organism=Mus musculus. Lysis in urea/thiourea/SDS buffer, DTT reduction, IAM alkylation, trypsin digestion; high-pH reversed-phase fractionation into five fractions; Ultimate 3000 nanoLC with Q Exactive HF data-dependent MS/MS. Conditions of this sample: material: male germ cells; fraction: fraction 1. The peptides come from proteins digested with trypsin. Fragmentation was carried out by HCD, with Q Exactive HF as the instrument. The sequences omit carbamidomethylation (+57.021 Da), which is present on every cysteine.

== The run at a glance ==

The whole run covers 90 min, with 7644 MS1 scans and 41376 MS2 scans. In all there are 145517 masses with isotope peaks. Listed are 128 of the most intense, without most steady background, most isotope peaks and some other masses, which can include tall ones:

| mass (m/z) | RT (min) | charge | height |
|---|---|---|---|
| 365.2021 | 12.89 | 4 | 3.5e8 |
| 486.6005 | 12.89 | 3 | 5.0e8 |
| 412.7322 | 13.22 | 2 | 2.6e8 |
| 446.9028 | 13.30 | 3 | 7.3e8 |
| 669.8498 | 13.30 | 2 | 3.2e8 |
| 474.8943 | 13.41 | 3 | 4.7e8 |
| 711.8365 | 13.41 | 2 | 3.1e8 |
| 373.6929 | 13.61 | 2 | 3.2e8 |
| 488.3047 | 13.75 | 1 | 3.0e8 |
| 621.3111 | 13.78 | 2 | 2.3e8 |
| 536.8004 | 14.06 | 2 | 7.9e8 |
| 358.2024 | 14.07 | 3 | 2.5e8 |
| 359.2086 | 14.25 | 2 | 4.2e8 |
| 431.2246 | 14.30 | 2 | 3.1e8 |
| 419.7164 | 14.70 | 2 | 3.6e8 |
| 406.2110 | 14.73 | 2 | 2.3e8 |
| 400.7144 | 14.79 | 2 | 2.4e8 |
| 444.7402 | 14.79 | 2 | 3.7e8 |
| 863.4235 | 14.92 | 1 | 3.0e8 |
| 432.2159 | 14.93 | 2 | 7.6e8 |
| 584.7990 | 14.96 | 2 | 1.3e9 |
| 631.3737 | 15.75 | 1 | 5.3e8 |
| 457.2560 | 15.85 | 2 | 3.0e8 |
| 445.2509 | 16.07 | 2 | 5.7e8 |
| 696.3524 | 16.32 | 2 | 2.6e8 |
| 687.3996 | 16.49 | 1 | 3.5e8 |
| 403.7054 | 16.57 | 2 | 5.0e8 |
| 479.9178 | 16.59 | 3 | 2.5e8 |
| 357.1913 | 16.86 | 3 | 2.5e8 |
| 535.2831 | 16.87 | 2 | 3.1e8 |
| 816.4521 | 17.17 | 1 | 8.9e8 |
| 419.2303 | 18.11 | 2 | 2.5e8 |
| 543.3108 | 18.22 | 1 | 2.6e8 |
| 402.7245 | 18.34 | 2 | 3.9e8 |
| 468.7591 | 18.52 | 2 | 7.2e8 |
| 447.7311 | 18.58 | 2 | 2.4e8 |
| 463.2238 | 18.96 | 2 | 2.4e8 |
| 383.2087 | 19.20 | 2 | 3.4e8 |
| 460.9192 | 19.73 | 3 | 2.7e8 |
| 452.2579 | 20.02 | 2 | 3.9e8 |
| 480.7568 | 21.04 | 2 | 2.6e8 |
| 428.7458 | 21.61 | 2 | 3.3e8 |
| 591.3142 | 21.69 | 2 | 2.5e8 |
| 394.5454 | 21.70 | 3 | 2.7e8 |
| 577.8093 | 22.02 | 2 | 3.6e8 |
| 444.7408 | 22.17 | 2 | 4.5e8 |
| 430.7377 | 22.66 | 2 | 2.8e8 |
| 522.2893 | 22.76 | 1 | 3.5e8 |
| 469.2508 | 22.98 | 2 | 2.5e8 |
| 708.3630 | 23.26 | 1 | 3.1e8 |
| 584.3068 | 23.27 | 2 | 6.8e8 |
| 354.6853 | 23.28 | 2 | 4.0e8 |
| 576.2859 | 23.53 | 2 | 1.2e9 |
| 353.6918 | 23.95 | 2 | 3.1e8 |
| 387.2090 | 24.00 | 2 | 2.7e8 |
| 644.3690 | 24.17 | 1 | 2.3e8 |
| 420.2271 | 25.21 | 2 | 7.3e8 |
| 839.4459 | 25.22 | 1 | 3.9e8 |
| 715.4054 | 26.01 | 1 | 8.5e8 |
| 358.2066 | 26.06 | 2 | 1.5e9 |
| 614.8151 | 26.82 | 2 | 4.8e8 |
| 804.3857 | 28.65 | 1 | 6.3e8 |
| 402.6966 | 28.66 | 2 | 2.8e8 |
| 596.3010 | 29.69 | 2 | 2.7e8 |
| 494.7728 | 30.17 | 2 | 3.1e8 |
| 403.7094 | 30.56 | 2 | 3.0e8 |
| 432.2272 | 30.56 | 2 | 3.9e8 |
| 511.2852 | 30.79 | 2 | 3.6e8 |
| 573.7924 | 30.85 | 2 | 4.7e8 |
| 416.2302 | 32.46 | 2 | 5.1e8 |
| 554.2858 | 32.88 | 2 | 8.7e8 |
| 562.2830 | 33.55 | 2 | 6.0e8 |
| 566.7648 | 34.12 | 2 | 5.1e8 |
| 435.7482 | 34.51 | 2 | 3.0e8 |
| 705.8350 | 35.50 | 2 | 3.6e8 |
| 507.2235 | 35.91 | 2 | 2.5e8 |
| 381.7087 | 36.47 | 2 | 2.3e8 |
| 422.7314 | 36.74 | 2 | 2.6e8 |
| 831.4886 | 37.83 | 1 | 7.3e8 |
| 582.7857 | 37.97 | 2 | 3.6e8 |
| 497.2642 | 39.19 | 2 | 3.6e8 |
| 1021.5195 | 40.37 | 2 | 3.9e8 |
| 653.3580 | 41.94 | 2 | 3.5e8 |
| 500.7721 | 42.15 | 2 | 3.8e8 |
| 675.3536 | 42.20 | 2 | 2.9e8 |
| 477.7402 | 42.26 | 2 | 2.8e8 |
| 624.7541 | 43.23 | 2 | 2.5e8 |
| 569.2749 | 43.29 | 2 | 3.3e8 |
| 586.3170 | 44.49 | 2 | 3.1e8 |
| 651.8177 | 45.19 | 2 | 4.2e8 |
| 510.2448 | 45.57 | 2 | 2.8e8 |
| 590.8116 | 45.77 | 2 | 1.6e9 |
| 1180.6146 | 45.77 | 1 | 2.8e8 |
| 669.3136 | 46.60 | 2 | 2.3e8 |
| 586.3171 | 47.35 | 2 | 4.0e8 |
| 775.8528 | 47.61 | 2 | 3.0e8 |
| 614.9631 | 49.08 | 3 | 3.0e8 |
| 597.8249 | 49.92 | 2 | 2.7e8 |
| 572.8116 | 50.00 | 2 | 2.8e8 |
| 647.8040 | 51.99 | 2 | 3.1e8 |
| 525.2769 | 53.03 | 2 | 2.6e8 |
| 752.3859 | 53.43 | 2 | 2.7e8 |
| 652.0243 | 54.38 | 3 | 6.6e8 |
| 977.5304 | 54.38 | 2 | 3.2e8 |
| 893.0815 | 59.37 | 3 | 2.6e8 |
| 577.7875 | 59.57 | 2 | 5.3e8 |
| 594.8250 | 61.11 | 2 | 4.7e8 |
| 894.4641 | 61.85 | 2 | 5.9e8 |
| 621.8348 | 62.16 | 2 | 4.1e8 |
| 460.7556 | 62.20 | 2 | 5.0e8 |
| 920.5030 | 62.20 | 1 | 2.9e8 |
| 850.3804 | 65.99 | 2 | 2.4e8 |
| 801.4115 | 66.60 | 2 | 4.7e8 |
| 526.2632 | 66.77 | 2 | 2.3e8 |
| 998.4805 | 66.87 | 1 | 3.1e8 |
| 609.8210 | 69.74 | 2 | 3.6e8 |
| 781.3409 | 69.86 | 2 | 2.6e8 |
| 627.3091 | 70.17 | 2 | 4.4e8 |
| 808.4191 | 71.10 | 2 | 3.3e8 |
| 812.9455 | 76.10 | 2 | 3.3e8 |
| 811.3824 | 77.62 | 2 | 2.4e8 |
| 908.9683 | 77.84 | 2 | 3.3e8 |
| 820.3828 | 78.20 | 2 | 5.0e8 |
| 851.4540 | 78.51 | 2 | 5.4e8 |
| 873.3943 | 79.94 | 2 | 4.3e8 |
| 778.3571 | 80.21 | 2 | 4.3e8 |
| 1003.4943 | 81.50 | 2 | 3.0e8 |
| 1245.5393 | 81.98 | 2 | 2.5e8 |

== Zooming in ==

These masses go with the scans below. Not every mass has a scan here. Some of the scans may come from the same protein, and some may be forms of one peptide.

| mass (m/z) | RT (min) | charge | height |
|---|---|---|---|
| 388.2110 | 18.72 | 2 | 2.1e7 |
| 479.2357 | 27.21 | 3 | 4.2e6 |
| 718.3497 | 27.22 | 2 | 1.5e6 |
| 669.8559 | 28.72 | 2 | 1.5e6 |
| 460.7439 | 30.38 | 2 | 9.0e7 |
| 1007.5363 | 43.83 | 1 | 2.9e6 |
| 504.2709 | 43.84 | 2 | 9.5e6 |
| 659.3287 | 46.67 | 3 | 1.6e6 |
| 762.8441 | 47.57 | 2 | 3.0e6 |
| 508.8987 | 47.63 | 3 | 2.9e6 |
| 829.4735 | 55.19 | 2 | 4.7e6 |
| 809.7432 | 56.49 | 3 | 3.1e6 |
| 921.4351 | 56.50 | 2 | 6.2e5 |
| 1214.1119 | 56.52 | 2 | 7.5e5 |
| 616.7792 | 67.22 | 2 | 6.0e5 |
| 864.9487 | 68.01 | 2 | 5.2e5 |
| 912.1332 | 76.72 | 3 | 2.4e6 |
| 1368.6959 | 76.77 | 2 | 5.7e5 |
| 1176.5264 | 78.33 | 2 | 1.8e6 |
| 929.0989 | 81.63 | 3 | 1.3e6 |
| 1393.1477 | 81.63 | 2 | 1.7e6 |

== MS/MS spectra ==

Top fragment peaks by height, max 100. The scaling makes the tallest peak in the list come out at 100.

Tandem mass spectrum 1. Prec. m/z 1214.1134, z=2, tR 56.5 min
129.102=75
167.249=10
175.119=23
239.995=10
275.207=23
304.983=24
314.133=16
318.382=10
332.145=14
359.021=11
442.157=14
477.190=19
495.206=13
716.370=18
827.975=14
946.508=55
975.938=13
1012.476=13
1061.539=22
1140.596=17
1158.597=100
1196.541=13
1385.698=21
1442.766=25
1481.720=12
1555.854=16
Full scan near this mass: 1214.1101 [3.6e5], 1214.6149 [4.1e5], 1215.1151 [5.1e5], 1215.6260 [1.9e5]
Peak identities:
* 129.102 = y1-H2O
* 275.207 = y2
* 314.133 = b3-H2O
* 332.145 = b3
* 442.157 = int(YYD)
* 477.190 = b4-H2O
* 495.206 = b4
* 827.975 = y15^2
* 946.508 = y8
* 1061.539 = y9
* 1140.596 = y10-H2O
* 1158.597 = y10
* 1442.766 = y13
* 1481.720 = b13
* 1555.854 = y14
ID: ETTYYDVLGVKPN[+0.9840]ATQEELKK (probable, 85%)
From: DnaJ homolog subfamily A member 1 (Dnaja1, P63037)

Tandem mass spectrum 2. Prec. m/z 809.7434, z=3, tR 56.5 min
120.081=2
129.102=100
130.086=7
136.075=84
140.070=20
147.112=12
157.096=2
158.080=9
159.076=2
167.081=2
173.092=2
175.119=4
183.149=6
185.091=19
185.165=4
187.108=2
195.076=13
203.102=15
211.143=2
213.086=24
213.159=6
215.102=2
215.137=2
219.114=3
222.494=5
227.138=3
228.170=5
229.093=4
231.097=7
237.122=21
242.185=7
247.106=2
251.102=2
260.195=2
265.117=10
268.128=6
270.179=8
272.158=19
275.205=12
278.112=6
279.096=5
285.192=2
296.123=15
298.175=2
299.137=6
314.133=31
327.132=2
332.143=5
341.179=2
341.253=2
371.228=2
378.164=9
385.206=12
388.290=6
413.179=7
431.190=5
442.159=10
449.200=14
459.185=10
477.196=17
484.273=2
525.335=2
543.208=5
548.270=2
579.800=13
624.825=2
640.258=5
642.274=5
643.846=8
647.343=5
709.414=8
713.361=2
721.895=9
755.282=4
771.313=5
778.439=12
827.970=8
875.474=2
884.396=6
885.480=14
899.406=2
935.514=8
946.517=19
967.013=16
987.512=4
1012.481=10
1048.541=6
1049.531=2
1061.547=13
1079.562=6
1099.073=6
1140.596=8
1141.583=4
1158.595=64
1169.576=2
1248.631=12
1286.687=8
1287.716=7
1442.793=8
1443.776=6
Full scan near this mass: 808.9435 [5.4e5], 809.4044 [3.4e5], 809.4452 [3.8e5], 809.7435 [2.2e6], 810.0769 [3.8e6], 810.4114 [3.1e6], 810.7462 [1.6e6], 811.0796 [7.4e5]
The same neutral mass as scan 1, at another charge and at about the same time. Recurring here: that scan's b3, y2, y8, y9, y10, y13 and y15^2.
Peak identities:
* 129.102 = y1-H2O
* 130.086 = y1-NH3
* 136.075 = Y immonium
* 147.112 = y1
* 157.096 = int(GV)
* 173.092 = int(AT)
* 185.165 = int(VL-CO)
* 187.108 = int(DV-CO)
* 203.102 = a2
* 213.086 = b2-H2O
* 213.159 = int(VL)
* 215.102 = int(DV)
* 228.170 = int(VK)
* 231.097 = b2
* 237.122 = int(TY-CO)
* 242.185 = int(LK)
* 247.106 = int(TY-H2O)
* 251.102 = int(YD-CO)
* 265.117 = int(TY)
* 270.179 = int(VLG)
* 275.205 = y2
* 279.096 = int(YD)
* 285.192 = int(GVK)
* 299.137 = int(YY-CO)
* 314.133 = b3-H2O
* 327.132 = int(YY)
* 332.143 = b3
* 341.179 = int(KPN[+0.9840])
* 371.228 = int(ELK)
* 378.164 = int(YDV)
* 385.206 = int(DVLG)
* 388.290 = y3
* 442.159 = int(YYD)
* 477.196 = b4-H2O
* 543.208 = int(TYYD)
* 579.800 = y10^2
* 640.258 = b5-H2O
* 642.274 = int(PN[+0.9840]ATQE)
* 643.846 = y11^2
* 721.895 = y13^2
* 755.282 = b6-H2O
* 778.439 = y14^2
* 827.970 = y15^2
* 875.474 = y7
* 885.480 = y16^2
* 946.517 = y8
* 967.013 = y17^2
* 1048.541 = y18^2
* 1061.547 = y9
* 1099.073 = y19^2
* 1140.596 = y10-H2O
* 1141.583 = y10-NH3
* 1158.595 = y10
* 1286.687 = y11
* 1442.793 = y13
ID: ETTYYDVLGVKPN[+0.9840]ATQEELKK (secure, 99%)
From: DnaJ homolog subfamily A member 1 (Dnaja1, P63037)

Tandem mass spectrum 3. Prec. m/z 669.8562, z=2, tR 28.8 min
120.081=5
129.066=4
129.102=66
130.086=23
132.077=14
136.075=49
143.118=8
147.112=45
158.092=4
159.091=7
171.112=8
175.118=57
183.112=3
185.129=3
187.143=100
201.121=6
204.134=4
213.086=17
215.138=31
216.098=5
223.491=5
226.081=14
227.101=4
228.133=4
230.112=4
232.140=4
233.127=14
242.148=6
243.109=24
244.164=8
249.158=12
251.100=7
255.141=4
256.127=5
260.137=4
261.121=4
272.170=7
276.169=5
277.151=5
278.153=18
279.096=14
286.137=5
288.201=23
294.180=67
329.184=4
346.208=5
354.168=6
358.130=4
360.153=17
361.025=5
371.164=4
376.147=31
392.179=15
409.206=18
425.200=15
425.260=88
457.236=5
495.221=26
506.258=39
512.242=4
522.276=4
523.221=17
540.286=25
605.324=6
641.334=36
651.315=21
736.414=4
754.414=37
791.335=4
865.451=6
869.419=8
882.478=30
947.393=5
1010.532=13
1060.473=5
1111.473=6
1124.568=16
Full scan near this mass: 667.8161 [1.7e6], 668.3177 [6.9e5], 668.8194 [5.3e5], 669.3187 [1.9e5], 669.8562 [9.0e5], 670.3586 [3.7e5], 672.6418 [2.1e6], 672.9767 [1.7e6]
Peak identities:
* 158.092 = y1-NH3
* 175.118 = y1
* 187.143 = a2
* 215.138 = b2
* 288.201 = y2
* 329.184 = b3
* 371.164 = int(NQQ)
* 425.260 = y3
* 457.236 = b4
* 522.276 = y4-H2O
* 540.286 = y4
* 641.334 = y5
* 736.414 = y6-H2O
* 754.414 = y6
* 865.451 = y7-NH3
* 882.478 = y7
* 1010.532 = y8
* 1124.568 = y9
ID: TLNQQLTN[+0.9840]HIR (secure, 99%)
From: Dynamin-2 (Dnm2, P39054)

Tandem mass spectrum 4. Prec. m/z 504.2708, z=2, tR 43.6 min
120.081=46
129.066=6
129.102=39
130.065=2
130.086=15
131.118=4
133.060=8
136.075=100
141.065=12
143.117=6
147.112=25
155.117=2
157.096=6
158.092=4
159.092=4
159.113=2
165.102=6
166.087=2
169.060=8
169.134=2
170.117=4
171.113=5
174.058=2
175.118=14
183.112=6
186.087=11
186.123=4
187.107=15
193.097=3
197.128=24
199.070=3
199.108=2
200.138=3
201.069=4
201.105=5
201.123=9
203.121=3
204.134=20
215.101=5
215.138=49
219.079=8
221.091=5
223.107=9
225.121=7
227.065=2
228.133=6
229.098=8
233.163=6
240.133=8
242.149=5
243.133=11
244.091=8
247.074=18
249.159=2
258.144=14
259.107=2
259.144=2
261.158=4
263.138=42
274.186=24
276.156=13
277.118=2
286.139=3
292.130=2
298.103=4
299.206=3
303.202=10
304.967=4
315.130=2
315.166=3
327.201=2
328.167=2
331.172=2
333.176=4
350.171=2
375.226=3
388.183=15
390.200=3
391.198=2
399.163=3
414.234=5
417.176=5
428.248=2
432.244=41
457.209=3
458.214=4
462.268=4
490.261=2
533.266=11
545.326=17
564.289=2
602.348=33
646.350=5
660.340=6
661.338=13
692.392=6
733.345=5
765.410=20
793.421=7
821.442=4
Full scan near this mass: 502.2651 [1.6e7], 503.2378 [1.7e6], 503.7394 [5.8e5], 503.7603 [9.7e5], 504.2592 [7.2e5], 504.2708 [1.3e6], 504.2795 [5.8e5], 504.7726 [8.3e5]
Peak identities:
* 129.102 = y1-H2O
* 130.086 = y1-NH3
* 136.075 = Y immonium
* 147.112 = y1
* 215.138 = a2
* 225.121 = b2-H2O
* 228.133 = int(GIG)
* 243.133 = b2
* 258.144 = y2-H2O
* 276.156 = y2
* 286.139 = int(GVE)
* 327.201 = int(GIGV)
* 375.226 = y3
* 388.183 = b3-H2O
* 391.198 = int(YGIG)
* 414.234 = y4-H2O
* 432.244 = y4
* 545.326 = y5
* 602.348 = y6
* 765.410 = y7
ID: ELYGIGVEK (secure, 99%)
From: Replication factor C subunit 3 (Rfc3, Q8R323)

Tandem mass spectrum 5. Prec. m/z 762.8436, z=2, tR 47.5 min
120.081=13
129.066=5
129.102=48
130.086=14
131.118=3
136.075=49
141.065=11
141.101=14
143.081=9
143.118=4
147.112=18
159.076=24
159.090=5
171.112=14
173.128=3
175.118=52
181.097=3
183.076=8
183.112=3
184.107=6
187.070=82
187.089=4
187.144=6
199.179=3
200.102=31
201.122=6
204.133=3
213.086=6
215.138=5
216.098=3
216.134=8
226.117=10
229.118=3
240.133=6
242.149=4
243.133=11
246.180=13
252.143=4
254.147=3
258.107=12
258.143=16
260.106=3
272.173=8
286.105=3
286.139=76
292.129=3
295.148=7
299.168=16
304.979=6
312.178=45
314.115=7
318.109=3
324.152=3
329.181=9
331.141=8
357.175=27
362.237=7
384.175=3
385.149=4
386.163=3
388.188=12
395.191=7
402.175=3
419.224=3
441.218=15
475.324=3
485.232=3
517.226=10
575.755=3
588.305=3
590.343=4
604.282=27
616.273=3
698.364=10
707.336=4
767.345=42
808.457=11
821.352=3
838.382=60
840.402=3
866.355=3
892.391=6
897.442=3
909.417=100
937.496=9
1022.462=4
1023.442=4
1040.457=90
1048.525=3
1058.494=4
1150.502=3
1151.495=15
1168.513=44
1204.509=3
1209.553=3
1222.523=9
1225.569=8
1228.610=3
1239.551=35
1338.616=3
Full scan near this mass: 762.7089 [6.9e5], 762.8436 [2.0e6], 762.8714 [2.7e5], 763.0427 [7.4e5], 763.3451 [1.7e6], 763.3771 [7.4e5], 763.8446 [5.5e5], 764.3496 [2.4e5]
Peak identities:
* 136.075 = Y immonium
* 143.081 = int(AA)
* 143.118 = int(VA-CO)
* 159.076 = a2
* 171.112 = int(VA)
* 175.118 = y1
* 187.070 = b2
* 200.102 = int(AQ)
* 201.122 = int(EV-CO)
* 229.118 = int(EV)
* 258.143 = a3
* 260.106 = int(QM)
* 286.139 = b3
* 295.148 = y2-NH3
* 299.168 = int(VAQ)
* 312.178 = y2
* 329.181 = a4
* 331.141 = int(AQM)
* 357.175 = b4
* 402.175 = int(AQMA)
* 441.218 = y3
* 485.232 = b5
* 575.755 = y9-H2O^2
* 604.282 = y4
* 616.273 = b6
* 767.345 = y5
* 821.352 = y6-NH3
* 838.382 = y6
* 892.391 = y7-NH3
* 909.417 = y7
* 1040.457 = y8
* 1150.502 = y9-H2O
* 1151.495 = y9-NH3
* 1168.513 = y9
* 1222.523 = y10-NH3
* 1239.551 = y10
* 1338.616 = y11
ID: GEVAQMAAYYEHR (secure, 99%)
From: Replication factor C subunit 3 (Rfc3, Q8R323)

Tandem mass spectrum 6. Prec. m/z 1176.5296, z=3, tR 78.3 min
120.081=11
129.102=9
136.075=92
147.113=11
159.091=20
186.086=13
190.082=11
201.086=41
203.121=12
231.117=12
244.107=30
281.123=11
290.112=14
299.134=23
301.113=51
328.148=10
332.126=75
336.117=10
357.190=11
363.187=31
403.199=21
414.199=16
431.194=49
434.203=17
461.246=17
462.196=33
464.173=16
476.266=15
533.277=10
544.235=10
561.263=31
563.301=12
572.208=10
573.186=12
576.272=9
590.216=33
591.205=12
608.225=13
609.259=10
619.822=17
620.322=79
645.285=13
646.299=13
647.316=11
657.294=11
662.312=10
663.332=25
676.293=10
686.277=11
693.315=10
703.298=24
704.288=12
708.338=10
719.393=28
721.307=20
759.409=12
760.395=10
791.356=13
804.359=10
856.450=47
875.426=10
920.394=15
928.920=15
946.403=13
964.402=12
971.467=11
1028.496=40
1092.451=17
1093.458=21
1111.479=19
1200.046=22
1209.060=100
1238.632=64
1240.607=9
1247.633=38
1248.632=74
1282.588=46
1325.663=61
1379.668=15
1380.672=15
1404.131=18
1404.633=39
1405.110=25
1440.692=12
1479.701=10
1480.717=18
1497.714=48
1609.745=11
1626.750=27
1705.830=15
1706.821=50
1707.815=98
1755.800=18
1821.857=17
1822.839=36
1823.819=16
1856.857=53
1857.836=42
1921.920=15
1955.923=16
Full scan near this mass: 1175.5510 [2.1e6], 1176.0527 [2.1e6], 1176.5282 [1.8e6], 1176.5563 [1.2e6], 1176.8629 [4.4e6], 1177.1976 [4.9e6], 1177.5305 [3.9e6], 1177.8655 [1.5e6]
Peak identities:
* 120.081 = F immonium
* 129.102 = y1-H2O
* 136.075 = Y immonium
* 147.113 = y1
* 159.091 = W immonium
* 186.086 = int(GQ)
* 244.107 = int(GW)
* 281.123 = int(PSN-H2O)
* 290.112 = b3-H2O
* 299.134 = int(PSN)
* 301.113 = int(N[+0.9840]GQ)
* 336.117 = int(YN[+0.9840]G)
* 357.190 = int(IGW)
* 363.187 = y3
* 414.199 = int(N[+0.9840]GQI)
* 462.196 = int(PSNY)
* 464.173 = int(YN[+0.9840]GQ)
* 476.266 = y4
* 561.263 = int(PSNYV)
* 563.301 = y5
* 590.216 = b6-H2O
* 591.205 = b6-NH3
* 608.225 = b6
* 619.822 = y12^2
* 620.322 = y6
* 662.312 = int(PSNYVT)
* 663.332 = y13^2
* 693.315 = a7
* 703.298 = b7-H2O
* 704.288 = b7-NH3
* 719.393 = y7
* 721.307 = b7
* 856.450 = y8
* 928.920 = y18^2
* 946.403 = b9-H2O
* 964.402 = b9
* 971.467 = y9
* 1028.496 = y10
* 1093.458 = b10-H2O
* 1111.479 = b10
* 1200.046 = y23-H2O^2
* 1209.060 = y23^2
* 1238.632 = y12
* 1282.588 = y24^2
* 1325.663 = y13
* 1404.131 = y26^2
* 1404.633 = y26^2 iso1
* 1405.110 = b26^2
* 1440.692 = y14
* 1479.701 = y15-H2O
* 1480.717 = y15-NH3
* 1497.714 = y15
* 1609.745 = y16-NH3
* 1626.750 = y16
* 1755.800 = y17
* 1856.857 = y18
* 1955.923 = y19
ID: GSYN[+0.9840]GQIGWFPSNYVTEEGDSPLGDHVGSLSEK (probable, 95%)
From: SH2/SH3 adapter protein Nck1 (Nck1, Q99M51)

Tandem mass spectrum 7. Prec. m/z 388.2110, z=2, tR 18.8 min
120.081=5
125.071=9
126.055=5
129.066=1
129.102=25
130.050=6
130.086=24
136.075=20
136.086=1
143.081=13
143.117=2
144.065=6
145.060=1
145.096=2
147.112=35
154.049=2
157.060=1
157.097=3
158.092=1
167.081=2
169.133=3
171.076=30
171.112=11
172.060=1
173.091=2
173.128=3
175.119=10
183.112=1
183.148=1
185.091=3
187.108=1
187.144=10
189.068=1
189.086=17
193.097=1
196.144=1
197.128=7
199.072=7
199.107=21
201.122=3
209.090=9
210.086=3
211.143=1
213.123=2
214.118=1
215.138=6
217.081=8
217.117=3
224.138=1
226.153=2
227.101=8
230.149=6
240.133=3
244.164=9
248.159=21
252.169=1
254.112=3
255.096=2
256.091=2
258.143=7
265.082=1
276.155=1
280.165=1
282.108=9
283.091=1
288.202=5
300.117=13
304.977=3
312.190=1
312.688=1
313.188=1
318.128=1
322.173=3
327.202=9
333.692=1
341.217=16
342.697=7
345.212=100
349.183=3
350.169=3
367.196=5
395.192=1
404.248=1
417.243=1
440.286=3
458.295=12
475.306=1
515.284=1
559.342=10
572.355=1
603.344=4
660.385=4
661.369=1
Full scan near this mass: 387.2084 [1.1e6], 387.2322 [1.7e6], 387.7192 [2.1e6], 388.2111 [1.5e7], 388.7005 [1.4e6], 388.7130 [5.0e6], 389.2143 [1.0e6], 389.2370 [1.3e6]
Peak identities:
* 129.102 = y1-H2O
* 130.086 = y1-NH3
* 147.112 = y1
* 189.086 = a2
* 199.072 = b2-H2O
* 217.081 = b2
* 258.143 = y2-H2O
* 276.155 = y2
* 559.342 = y5
ID: ESVLAEK (outside chance, 25%) or EIEGVTK (outside chance, 5%)
More than one peptide fits the precursor and some of the fragments.

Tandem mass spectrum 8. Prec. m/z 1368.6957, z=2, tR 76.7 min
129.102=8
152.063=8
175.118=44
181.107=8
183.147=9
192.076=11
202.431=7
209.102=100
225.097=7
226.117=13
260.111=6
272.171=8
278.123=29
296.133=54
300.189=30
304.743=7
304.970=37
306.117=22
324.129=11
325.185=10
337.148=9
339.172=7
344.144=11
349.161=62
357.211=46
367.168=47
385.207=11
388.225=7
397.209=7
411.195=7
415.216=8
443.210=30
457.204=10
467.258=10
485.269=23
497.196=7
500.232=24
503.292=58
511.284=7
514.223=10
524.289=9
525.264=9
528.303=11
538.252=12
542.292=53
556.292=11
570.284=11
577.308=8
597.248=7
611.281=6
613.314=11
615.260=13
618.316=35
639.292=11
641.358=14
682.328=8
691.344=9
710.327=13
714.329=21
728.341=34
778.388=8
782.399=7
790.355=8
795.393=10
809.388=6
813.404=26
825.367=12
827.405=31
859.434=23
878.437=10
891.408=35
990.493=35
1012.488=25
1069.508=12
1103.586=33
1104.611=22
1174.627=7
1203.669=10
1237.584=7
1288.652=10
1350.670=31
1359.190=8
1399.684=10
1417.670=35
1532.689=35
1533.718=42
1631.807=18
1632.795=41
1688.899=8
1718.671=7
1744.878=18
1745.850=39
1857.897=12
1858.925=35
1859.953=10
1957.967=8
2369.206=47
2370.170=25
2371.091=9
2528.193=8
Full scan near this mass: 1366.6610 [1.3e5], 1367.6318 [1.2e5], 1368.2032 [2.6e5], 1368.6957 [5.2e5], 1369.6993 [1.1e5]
Peak identities:
* 175.118 = y1
* 181.107 = a2
* 209.102 = b2
* 225.097 = int(HS)
* 278.123 = b3-H2O
* 296.133 = b3
* 300.189 = int(SVL)
* 344.144 = int(VDE)
* 349.161 = b4-H2O
* 367.168 = b4
* 397.209 = int(APIN[+0.9840])
* 415.216 = int(IN[+0.9840]SV)
* 503.292 = y5
* 577.308 = b6
* 618.316 = y6
* 790.355 = y8
* 878.437 = b9
* 891.408 = y9
* 990.493 = y10
* 1103.586 = y11
* 1104.611 = b11
* 1174.627 = y12
* 1203.669 = b12
* 1288.652 = y13
* 1359.190 = precursor-H2O^2
* 1399.684 = y14-H2O
* 1417.670 = y14
* 1532.689 = y15
* 1631.807 = y16
* 1632.795 = b16
* 1744.878 = y17
* 2369.206 = y23
ID: AHSAPIN[+0.9840]SVLLVDENALVTGDDTGGIR selected as M+1 (favoured, 70%) or AHSAPINSVLLVDENALVTGDDTGGIR selected as M+2 (outside chance, 15%)
The extra dalton could be deamidation or an isotope peak.
From: WD repeat-containing protein 55 (Wdr55, Q9CX97)

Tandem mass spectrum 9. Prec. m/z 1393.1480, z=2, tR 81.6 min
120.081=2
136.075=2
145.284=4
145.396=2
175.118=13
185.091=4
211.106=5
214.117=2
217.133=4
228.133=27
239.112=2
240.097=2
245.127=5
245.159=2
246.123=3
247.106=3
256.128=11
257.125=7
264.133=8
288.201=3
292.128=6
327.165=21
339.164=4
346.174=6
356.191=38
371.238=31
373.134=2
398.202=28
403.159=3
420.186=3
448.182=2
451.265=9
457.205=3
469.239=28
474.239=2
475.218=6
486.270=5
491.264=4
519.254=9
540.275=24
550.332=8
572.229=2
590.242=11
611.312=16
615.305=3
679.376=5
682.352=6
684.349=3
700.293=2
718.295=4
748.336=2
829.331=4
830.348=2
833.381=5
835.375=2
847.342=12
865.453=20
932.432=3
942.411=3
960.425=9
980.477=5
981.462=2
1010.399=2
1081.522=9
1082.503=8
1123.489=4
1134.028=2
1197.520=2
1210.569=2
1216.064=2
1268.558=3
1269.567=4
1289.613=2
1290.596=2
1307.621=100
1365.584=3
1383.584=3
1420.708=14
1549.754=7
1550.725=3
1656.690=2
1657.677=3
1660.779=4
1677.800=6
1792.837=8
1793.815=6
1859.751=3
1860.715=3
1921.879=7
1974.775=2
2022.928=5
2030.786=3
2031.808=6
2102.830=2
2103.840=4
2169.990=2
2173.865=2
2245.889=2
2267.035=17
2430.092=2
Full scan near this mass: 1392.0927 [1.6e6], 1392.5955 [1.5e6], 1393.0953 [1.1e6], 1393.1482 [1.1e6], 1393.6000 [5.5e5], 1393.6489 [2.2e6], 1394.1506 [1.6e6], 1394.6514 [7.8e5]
Peak identities:
* 120.081 = F immonium
* 136.075 = Y immonium
* 175.118 = y1
* 211.106 = b2-NH3
* 217.133 = int(PF-CO)
* 228.133 = b2
* 245.127 = int(PF)
* 257.125 = int(QQ)
* 264.133 = int(QY-CO)
* 288.201 = y2
* 292.128 = int(QY)
* 339.164 = b3-NH3
* 346.174 = int(PFT)
* 356.191 = b3
* 373.134 = int(EDQ)
* 403.159 = int(TDW)
* 420.186 = int(QQY)
* 451.265 = y3
* 475.218 = int(PFTE)
* 519.254 = b4
* 550.332 = y4
* 590.242 = int(PFTED)
* 679.376 = y5
* 865.453 = y6
* 980.477 = y7
* 1081.522 = y8
* 1134.028 = y18^2
* 1210.569 = y9
* 1289.613 = y10-H2O
* 1290.596 = y10-NH3
* 1307.621 = y10
* 1365.584 = b11
* 1420.708 = y11
* 1549.754 = y12
* 1660.779 = y13-NH3
* 1677.800 = y13
* 1792.837 = y14
* 1921.879 = y15
* 2022.928 = y16
* 2169.990 = y17
* 2267.035 = y18
* 2430.092 = y19
ID: VQQYPFTEDQEIPETDWEVYLR (secure, 99%)
From: Replication factor C subunit 3 (Rfc3, Q8R323)

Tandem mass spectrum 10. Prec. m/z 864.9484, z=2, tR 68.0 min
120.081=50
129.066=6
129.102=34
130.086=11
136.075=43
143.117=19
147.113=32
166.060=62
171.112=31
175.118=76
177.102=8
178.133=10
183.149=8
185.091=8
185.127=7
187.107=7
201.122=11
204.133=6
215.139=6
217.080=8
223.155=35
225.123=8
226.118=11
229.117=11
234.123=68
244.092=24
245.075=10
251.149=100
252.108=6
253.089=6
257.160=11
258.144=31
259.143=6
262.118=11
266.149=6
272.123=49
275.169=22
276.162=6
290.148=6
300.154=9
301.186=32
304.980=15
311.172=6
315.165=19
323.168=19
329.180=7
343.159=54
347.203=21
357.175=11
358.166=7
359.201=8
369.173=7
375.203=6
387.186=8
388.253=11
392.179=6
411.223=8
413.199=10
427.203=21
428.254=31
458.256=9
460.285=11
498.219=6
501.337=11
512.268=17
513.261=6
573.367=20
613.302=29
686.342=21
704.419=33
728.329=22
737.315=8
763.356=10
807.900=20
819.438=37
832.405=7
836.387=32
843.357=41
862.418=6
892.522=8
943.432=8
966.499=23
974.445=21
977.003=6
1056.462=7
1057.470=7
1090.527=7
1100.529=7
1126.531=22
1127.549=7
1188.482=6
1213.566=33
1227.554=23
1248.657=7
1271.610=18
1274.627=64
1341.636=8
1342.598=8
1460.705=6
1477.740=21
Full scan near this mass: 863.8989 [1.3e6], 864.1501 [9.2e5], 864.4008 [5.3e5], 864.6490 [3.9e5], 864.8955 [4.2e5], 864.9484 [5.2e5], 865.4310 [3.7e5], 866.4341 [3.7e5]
Peak identities:
* 129.102 = y1-H2O
* 130.086 = y1-NH3
* 136.075 = Y immonium
* 147.113 = y1
* 223.155 = a2
* 244.092 = int(DGA)
* 251.149 = b2
* 252.108 = int(HGG)
* 257.160 = y2-H2O
* 258.144 = y2-NH3
* 275.169 = y2
* 300.154 = int(AEV)
* 357.175 = int(GAEV)
* 388.253 = y3
* 392.179 = int(EVY)
* 501.337 = y4
* 737.315 = b8
* 807.900 = y15^2
* 836.387 = b9
* 892.522 = y7
* 1227.554 = b12
* 1248.657 = y11
* 1460.705 = y14-NH3
* 1477.740 = y14
ID: IHGGDGAEVYIDLLQK selected as M+1 (secure, 99%)
From: Gamma-tubulin complex component 2 (Tubgcp2, Q921G8)

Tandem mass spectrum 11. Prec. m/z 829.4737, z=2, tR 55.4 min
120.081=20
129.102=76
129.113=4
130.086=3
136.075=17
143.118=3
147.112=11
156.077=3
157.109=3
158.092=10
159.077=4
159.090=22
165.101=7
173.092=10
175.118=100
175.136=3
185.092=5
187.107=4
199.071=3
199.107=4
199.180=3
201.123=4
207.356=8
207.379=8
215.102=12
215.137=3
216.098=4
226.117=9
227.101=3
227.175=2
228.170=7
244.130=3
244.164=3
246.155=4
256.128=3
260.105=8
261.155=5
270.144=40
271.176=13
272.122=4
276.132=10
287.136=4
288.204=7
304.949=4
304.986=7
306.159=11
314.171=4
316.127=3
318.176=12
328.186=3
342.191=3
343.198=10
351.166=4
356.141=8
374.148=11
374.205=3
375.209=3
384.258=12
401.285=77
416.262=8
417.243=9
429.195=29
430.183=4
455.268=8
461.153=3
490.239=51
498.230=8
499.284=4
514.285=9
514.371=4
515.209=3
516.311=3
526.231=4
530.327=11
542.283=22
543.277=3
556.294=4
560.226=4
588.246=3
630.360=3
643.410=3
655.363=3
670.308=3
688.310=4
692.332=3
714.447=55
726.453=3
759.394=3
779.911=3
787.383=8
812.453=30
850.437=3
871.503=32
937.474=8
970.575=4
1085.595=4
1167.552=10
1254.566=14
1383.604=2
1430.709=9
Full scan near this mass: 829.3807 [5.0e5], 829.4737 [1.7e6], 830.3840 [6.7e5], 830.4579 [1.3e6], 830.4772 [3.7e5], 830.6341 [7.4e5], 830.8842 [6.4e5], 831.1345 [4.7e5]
Peak identities: none made
ID: none found

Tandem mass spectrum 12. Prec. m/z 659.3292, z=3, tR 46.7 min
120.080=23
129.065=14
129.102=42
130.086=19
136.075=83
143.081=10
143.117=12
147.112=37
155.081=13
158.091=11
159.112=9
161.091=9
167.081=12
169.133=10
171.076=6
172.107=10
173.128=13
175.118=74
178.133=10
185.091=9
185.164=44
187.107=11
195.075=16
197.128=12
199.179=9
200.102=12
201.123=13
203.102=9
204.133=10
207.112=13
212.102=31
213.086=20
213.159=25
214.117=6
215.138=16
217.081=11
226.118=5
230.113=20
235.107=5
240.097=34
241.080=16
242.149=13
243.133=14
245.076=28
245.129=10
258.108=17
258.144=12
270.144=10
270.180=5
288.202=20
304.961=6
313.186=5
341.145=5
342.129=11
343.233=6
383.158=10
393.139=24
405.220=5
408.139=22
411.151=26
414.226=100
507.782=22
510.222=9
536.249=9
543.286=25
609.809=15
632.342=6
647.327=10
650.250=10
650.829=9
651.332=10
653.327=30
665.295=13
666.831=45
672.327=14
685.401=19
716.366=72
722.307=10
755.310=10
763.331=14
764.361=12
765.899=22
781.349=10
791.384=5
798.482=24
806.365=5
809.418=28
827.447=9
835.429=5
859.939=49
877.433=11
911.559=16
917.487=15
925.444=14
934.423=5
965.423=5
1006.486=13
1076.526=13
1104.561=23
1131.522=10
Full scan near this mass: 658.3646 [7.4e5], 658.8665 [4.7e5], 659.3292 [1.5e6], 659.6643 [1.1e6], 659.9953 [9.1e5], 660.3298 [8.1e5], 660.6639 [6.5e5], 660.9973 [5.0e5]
Peak identities:
* 136.075 = Y immonium
* 158.091 = y1-NH3
* 175.118 = y1
* 230.113 = a2
* 240.097 = b2-H2O
* 241.080 = b2-NH3
* 258.108 = b2
* 313.186 = int(VVN)
* 341.145 = b3-H2O
* 342.129 = b3-NH3
* 405.220 = y7-H2O^2
* 414.226 = y7^2
* 543.286 = y5
* 609.809 = y10^2
* 653.327 = precursor-H2O^3
* 666.831 = y11^2
* 716.366 = y12^2
* 765.899 = y13^2
* 809.418 = y14^2
* 827.447 = y7
* 859.939 = y15^2
* 925.444 = y8-NH3
* 1131.522 = b10-H2O
ID: QETSVVNYIDQRPAAER (secure, 99%)
From: Proton-activated chloride channel (Pacc1, Q9D771)

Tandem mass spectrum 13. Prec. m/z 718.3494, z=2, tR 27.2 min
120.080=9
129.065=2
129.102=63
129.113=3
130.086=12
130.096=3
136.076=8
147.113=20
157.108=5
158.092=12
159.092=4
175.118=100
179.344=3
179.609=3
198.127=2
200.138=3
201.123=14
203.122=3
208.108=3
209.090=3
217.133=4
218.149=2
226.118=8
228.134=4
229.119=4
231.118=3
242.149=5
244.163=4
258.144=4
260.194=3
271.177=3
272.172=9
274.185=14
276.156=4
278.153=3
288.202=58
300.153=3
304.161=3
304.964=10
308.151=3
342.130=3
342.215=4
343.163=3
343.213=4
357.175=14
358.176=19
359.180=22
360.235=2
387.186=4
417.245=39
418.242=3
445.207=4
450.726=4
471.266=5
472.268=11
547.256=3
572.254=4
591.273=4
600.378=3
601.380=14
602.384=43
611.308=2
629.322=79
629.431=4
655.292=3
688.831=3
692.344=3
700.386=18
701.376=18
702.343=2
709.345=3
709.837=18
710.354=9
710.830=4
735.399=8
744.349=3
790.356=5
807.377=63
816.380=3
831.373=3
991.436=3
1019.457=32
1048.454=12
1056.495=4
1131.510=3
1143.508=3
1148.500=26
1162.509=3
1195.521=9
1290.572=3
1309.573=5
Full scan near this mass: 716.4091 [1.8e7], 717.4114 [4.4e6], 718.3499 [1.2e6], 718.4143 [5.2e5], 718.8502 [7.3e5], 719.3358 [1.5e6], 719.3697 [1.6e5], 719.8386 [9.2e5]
Peak identities:
* 120.080 = F immonium
* 129.113 = R immonium
* 157.108 = y1-H2O
* 158.092 = y1-NH3
* 175.118 = y1
* 271.177 = y2-NH3
* 288.202 = y2
* 342.130 = int(PDE)
* 417.245 = y3
* 450.726 = y7^2
* 572.254 = y9-NH3^2
* 611.308 = y5-H2O
* 629.322 = y5
* 709.345 = precursor-H2O^2
* 709.837 = precursor-NH3^2
* 744.349 = y6
* 790.356 = b6-NH3
* 807.377 = b6
* 1019.457 = b8
* 1143.508 = y9-NH3
* 1148.500 = b9
* 1290.572 = y10-NH3
ID: KFMERDPDELR (secure, 99%)
From: Ubiquitin carboxyl-terminal hydrolase isozyme L3 (Uchl3, Q9JKB1) (or a close relative)

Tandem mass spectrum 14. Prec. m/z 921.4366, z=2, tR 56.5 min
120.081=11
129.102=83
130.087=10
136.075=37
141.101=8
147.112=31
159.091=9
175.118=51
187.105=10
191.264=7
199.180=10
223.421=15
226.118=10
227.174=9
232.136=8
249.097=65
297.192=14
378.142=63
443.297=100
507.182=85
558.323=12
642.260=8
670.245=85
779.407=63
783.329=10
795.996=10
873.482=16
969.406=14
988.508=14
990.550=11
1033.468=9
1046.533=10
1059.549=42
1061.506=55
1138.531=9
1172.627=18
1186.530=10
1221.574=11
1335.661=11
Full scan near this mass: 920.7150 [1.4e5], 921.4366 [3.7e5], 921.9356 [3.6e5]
Peak identities:
* 129.102 = y1-H2O
* 130.087 = y1-NH3
* 136.075 = Y immonium
* 147.112 = y1
* 249.097 = b2
* 297.192 = int(PAK)
* 378.142 = b3
* 443.297 = y4
* 507.182 = b4
* 558.323 = y5
* 670.245 = b5
* 783.329 = b6
* 873.482 = y8
* 988.508 = y9
* 1059.549 = y10
* 1172.627 = y11
ID: [-17.0265]-QHEEYIADMALDPAKK (secure, 99%)
From: WD repeat-containing protein 55 (Wdr55, Q9CX97)

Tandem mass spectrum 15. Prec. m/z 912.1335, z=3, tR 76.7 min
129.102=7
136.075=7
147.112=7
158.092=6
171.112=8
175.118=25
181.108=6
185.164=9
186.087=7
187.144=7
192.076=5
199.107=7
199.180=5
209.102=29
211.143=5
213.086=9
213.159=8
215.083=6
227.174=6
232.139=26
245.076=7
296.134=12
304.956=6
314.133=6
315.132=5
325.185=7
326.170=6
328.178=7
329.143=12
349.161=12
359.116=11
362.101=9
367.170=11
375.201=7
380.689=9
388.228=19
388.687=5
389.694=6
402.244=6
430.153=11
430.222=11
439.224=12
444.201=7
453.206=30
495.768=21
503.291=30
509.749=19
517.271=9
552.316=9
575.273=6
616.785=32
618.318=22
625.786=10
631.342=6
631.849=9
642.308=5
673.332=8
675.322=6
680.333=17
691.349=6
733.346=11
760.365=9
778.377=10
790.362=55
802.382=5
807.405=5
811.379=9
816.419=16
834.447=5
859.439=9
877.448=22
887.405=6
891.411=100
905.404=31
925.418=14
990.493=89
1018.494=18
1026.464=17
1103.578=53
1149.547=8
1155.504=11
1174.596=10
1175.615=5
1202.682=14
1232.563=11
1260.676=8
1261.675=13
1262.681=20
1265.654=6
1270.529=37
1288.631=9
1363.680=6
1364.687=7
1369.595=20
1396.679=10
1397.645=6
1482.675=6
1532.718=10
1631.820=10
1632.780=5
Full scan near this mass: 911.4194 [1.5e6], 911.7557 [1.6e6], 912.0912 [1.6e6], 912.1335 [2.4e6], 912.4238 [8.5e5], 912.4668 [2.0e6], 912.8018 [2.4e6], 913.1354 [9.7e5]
Peak identities:
* 158.092 = y1-NH3
* 171.112 = int(GI)
* 175.118 = y1
* 181.108 = a2
* 185.164 = int(VL-CO)
* 186.087 = int(NA)
* 199.180 = int(LL-CO)
* 209.102 = b2
* 211.143 = int(PI)
* 213.159 = int(VL)
* 227.174 = int(LL)
* 245.076 = int(DE)
* 296.134 = b3
* 325.185 = int(PIN)
* 349.161 = b4-H2O
* 359.116 = int(DEN)
* 367.170 = b4
* 380.689 = b8-H2O^2
* 389.694 = b8^2
* 402.244 = y4
* 430.153 = int(DENA)
* 430.222 = b9-H2O^2
* 439.224 = b9^2
* 495.768 = b10^2
* 503.291 = y5
* 552.316 = b11^2
* 618.318 = y6
* 673.332 = b7-H2O
* 691.349 = b7
* 733.346 = y7
* 760.365 = b8-H2O
* 778.377 = b8
* 790.362 = y8
* 807.405 = b16-H2O^2
* 816.419 = b16^2
* 859.439 = b9-H2O
* 877.448 = b9
* 891.411 = y9
* 990.493 = y10
* 1103.578 = y11
* 1174.596 = y12
* 1175.615 = y23-H2O^2
* 1202.682 = b12
* 1288.631 = y13
* 1532.718 = y15
* 1631.820 = b16
ID: AHSAPINSVLLVDENALVTGDDTGGIR (secure, 99%)
From: WD repeat-containing protein 55 (Wdr55, Q9CX97)

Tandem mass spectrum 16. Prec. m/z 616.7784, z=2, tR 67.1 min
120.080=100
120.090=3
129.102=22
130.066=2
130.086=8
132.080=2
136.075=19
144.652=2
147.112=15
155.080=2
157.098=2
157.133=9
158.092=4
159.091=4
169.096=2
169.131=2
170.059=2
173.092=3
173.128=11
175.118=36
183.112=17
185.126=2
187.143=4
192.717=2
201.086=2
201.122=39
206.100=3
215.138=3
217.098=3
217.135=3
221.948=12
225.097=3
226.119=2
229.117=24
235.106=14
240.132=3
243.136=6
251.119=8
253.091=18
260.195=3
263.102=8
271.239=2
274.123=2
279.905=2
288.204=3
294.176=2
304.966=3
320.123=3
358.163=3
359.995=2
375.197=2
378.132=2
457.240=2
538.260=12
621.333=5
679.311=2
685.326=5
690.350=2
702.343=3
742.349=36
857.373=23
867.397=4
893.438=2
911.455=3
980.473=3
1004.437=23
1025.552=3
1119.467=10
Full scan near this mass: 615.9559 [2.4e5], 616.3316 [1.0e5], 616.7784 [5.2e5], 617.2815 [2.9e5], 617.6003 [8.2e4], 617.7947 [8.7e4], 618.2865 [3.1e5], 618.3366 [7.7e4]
Peak identities:
* 120.080 = F immonium
* 136.075 = Y immonium
* 158.092 = y1-NH3
* 173.092 = int(AE-CO)
* 175.118 = y1
* 201.086 = int(AE)
* 201.122 = a2
* 229.117 = b2
* 235.106 = int(YA)
* 263.102 = int(DF)
* 320.123 = int(FN[+0.9840]G)
* 375.197 = y3
* 538.260 = y4
* 685.326 = y5
* 742.349 = y6
* 857.373 = y7
* 1004.437 = y8
* 1119.467 = y9
ID: LDFN[+0.9840]GFYAER (secure, 99%)
From: Gamma-tubulin complex component 2 (Tubgcp2, Q921G8)

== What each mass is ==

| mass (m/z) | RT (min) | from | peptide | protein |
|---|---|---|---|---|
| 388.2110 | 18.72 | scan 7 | ESVLAEK (only a guess) | - |
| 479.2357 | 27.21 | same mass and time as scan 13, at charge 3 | KFMERDPDELR | Uchl3 (or a close relative) |
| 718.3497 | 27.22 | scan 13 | KFMERDPDELR | Uchl3 (or a close relative) |
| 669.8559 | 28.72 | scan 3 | TLNQQLTN[+0.9840]HIR | Dnm2 |
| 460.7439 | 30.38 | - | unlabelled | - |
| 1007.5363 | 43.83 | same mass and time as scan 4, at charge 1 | ELYGIGVEK | Rfc3 |
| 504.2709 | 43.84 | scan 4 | ELYGIGVEK | Rfc3 |
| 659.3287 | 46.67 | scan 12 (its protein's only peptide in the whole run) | QETSVVNYIDQRPAAER | Pacc1 (rests on one peptide) |
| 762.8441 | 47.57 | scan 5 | GEVAQMAAYYEHR | Rfc3 |
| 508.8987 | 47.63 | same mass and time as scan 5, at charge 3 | GEVAQMAAYYEHR | Rfc3 |
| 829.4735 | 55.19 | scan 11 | unlabelled | - |
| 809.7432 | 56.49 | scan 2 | ETTYYDVLGVKPN[+0.9840]ATQEELKK | Dnaja1 |
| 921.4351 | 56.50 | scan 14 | [-17.0265]-QHEEYIADMALDPAKK | Wdr55 |
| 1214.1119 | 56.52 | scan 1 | ETTYYDVLGVKPN[+0.9840]ATQEELKK | Dnaja1 |
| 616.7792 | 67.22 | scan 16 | LDFN[+0.9840]GFYAER | Tubgcp2 |
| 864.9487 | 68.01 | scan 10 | IHGGDGAEVYIDLLQK selected as M+1 | Tubgcp2 |
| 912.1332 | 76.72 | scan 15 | AHSAPINSVLLVDENALVTGDDTGGIR | Wdr55 |
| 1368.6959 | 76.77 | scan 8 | AHSAPIN[+0.9840]SVLLVDENALVTGDDTGGIR selected as M+1 (uncertain) | Wdr55 |
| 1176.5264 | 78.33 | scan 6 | GSYN[+0.9840]GQIGWFPSNYVTEEGDSPLGDHVGSLSEK | Nck1 |
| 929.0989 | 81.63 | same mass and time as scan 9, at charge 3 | VQQYPFTEDQEIPETDWEVYLR | Rfc3 |
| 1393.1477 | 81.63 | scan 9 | VQQYPFTEDQEIPETDWEVYLR | Rfc3 |

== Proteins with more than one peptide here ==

- Scans 4, 5 and 9: 3 peptides of Replication factor C subunit 3 (Rfc3, Q8R323). These scans cover residues 58-66, 235-256 and 309-321 of its 356 residues.
- Scans 8, 14 and 15: 2 peptides of WD repeat-containing protein 55 (Wdr55, Q9CX97). These scans cover residues 126-152 and 167-182 of its 388 residues.
- Scans 10 and 16: 2 peptides of Gamma-tubulin complex component 2 (Tubgcp2, Q921G8). These scans cover residues 19-34 and 862-871 of its 905 residues.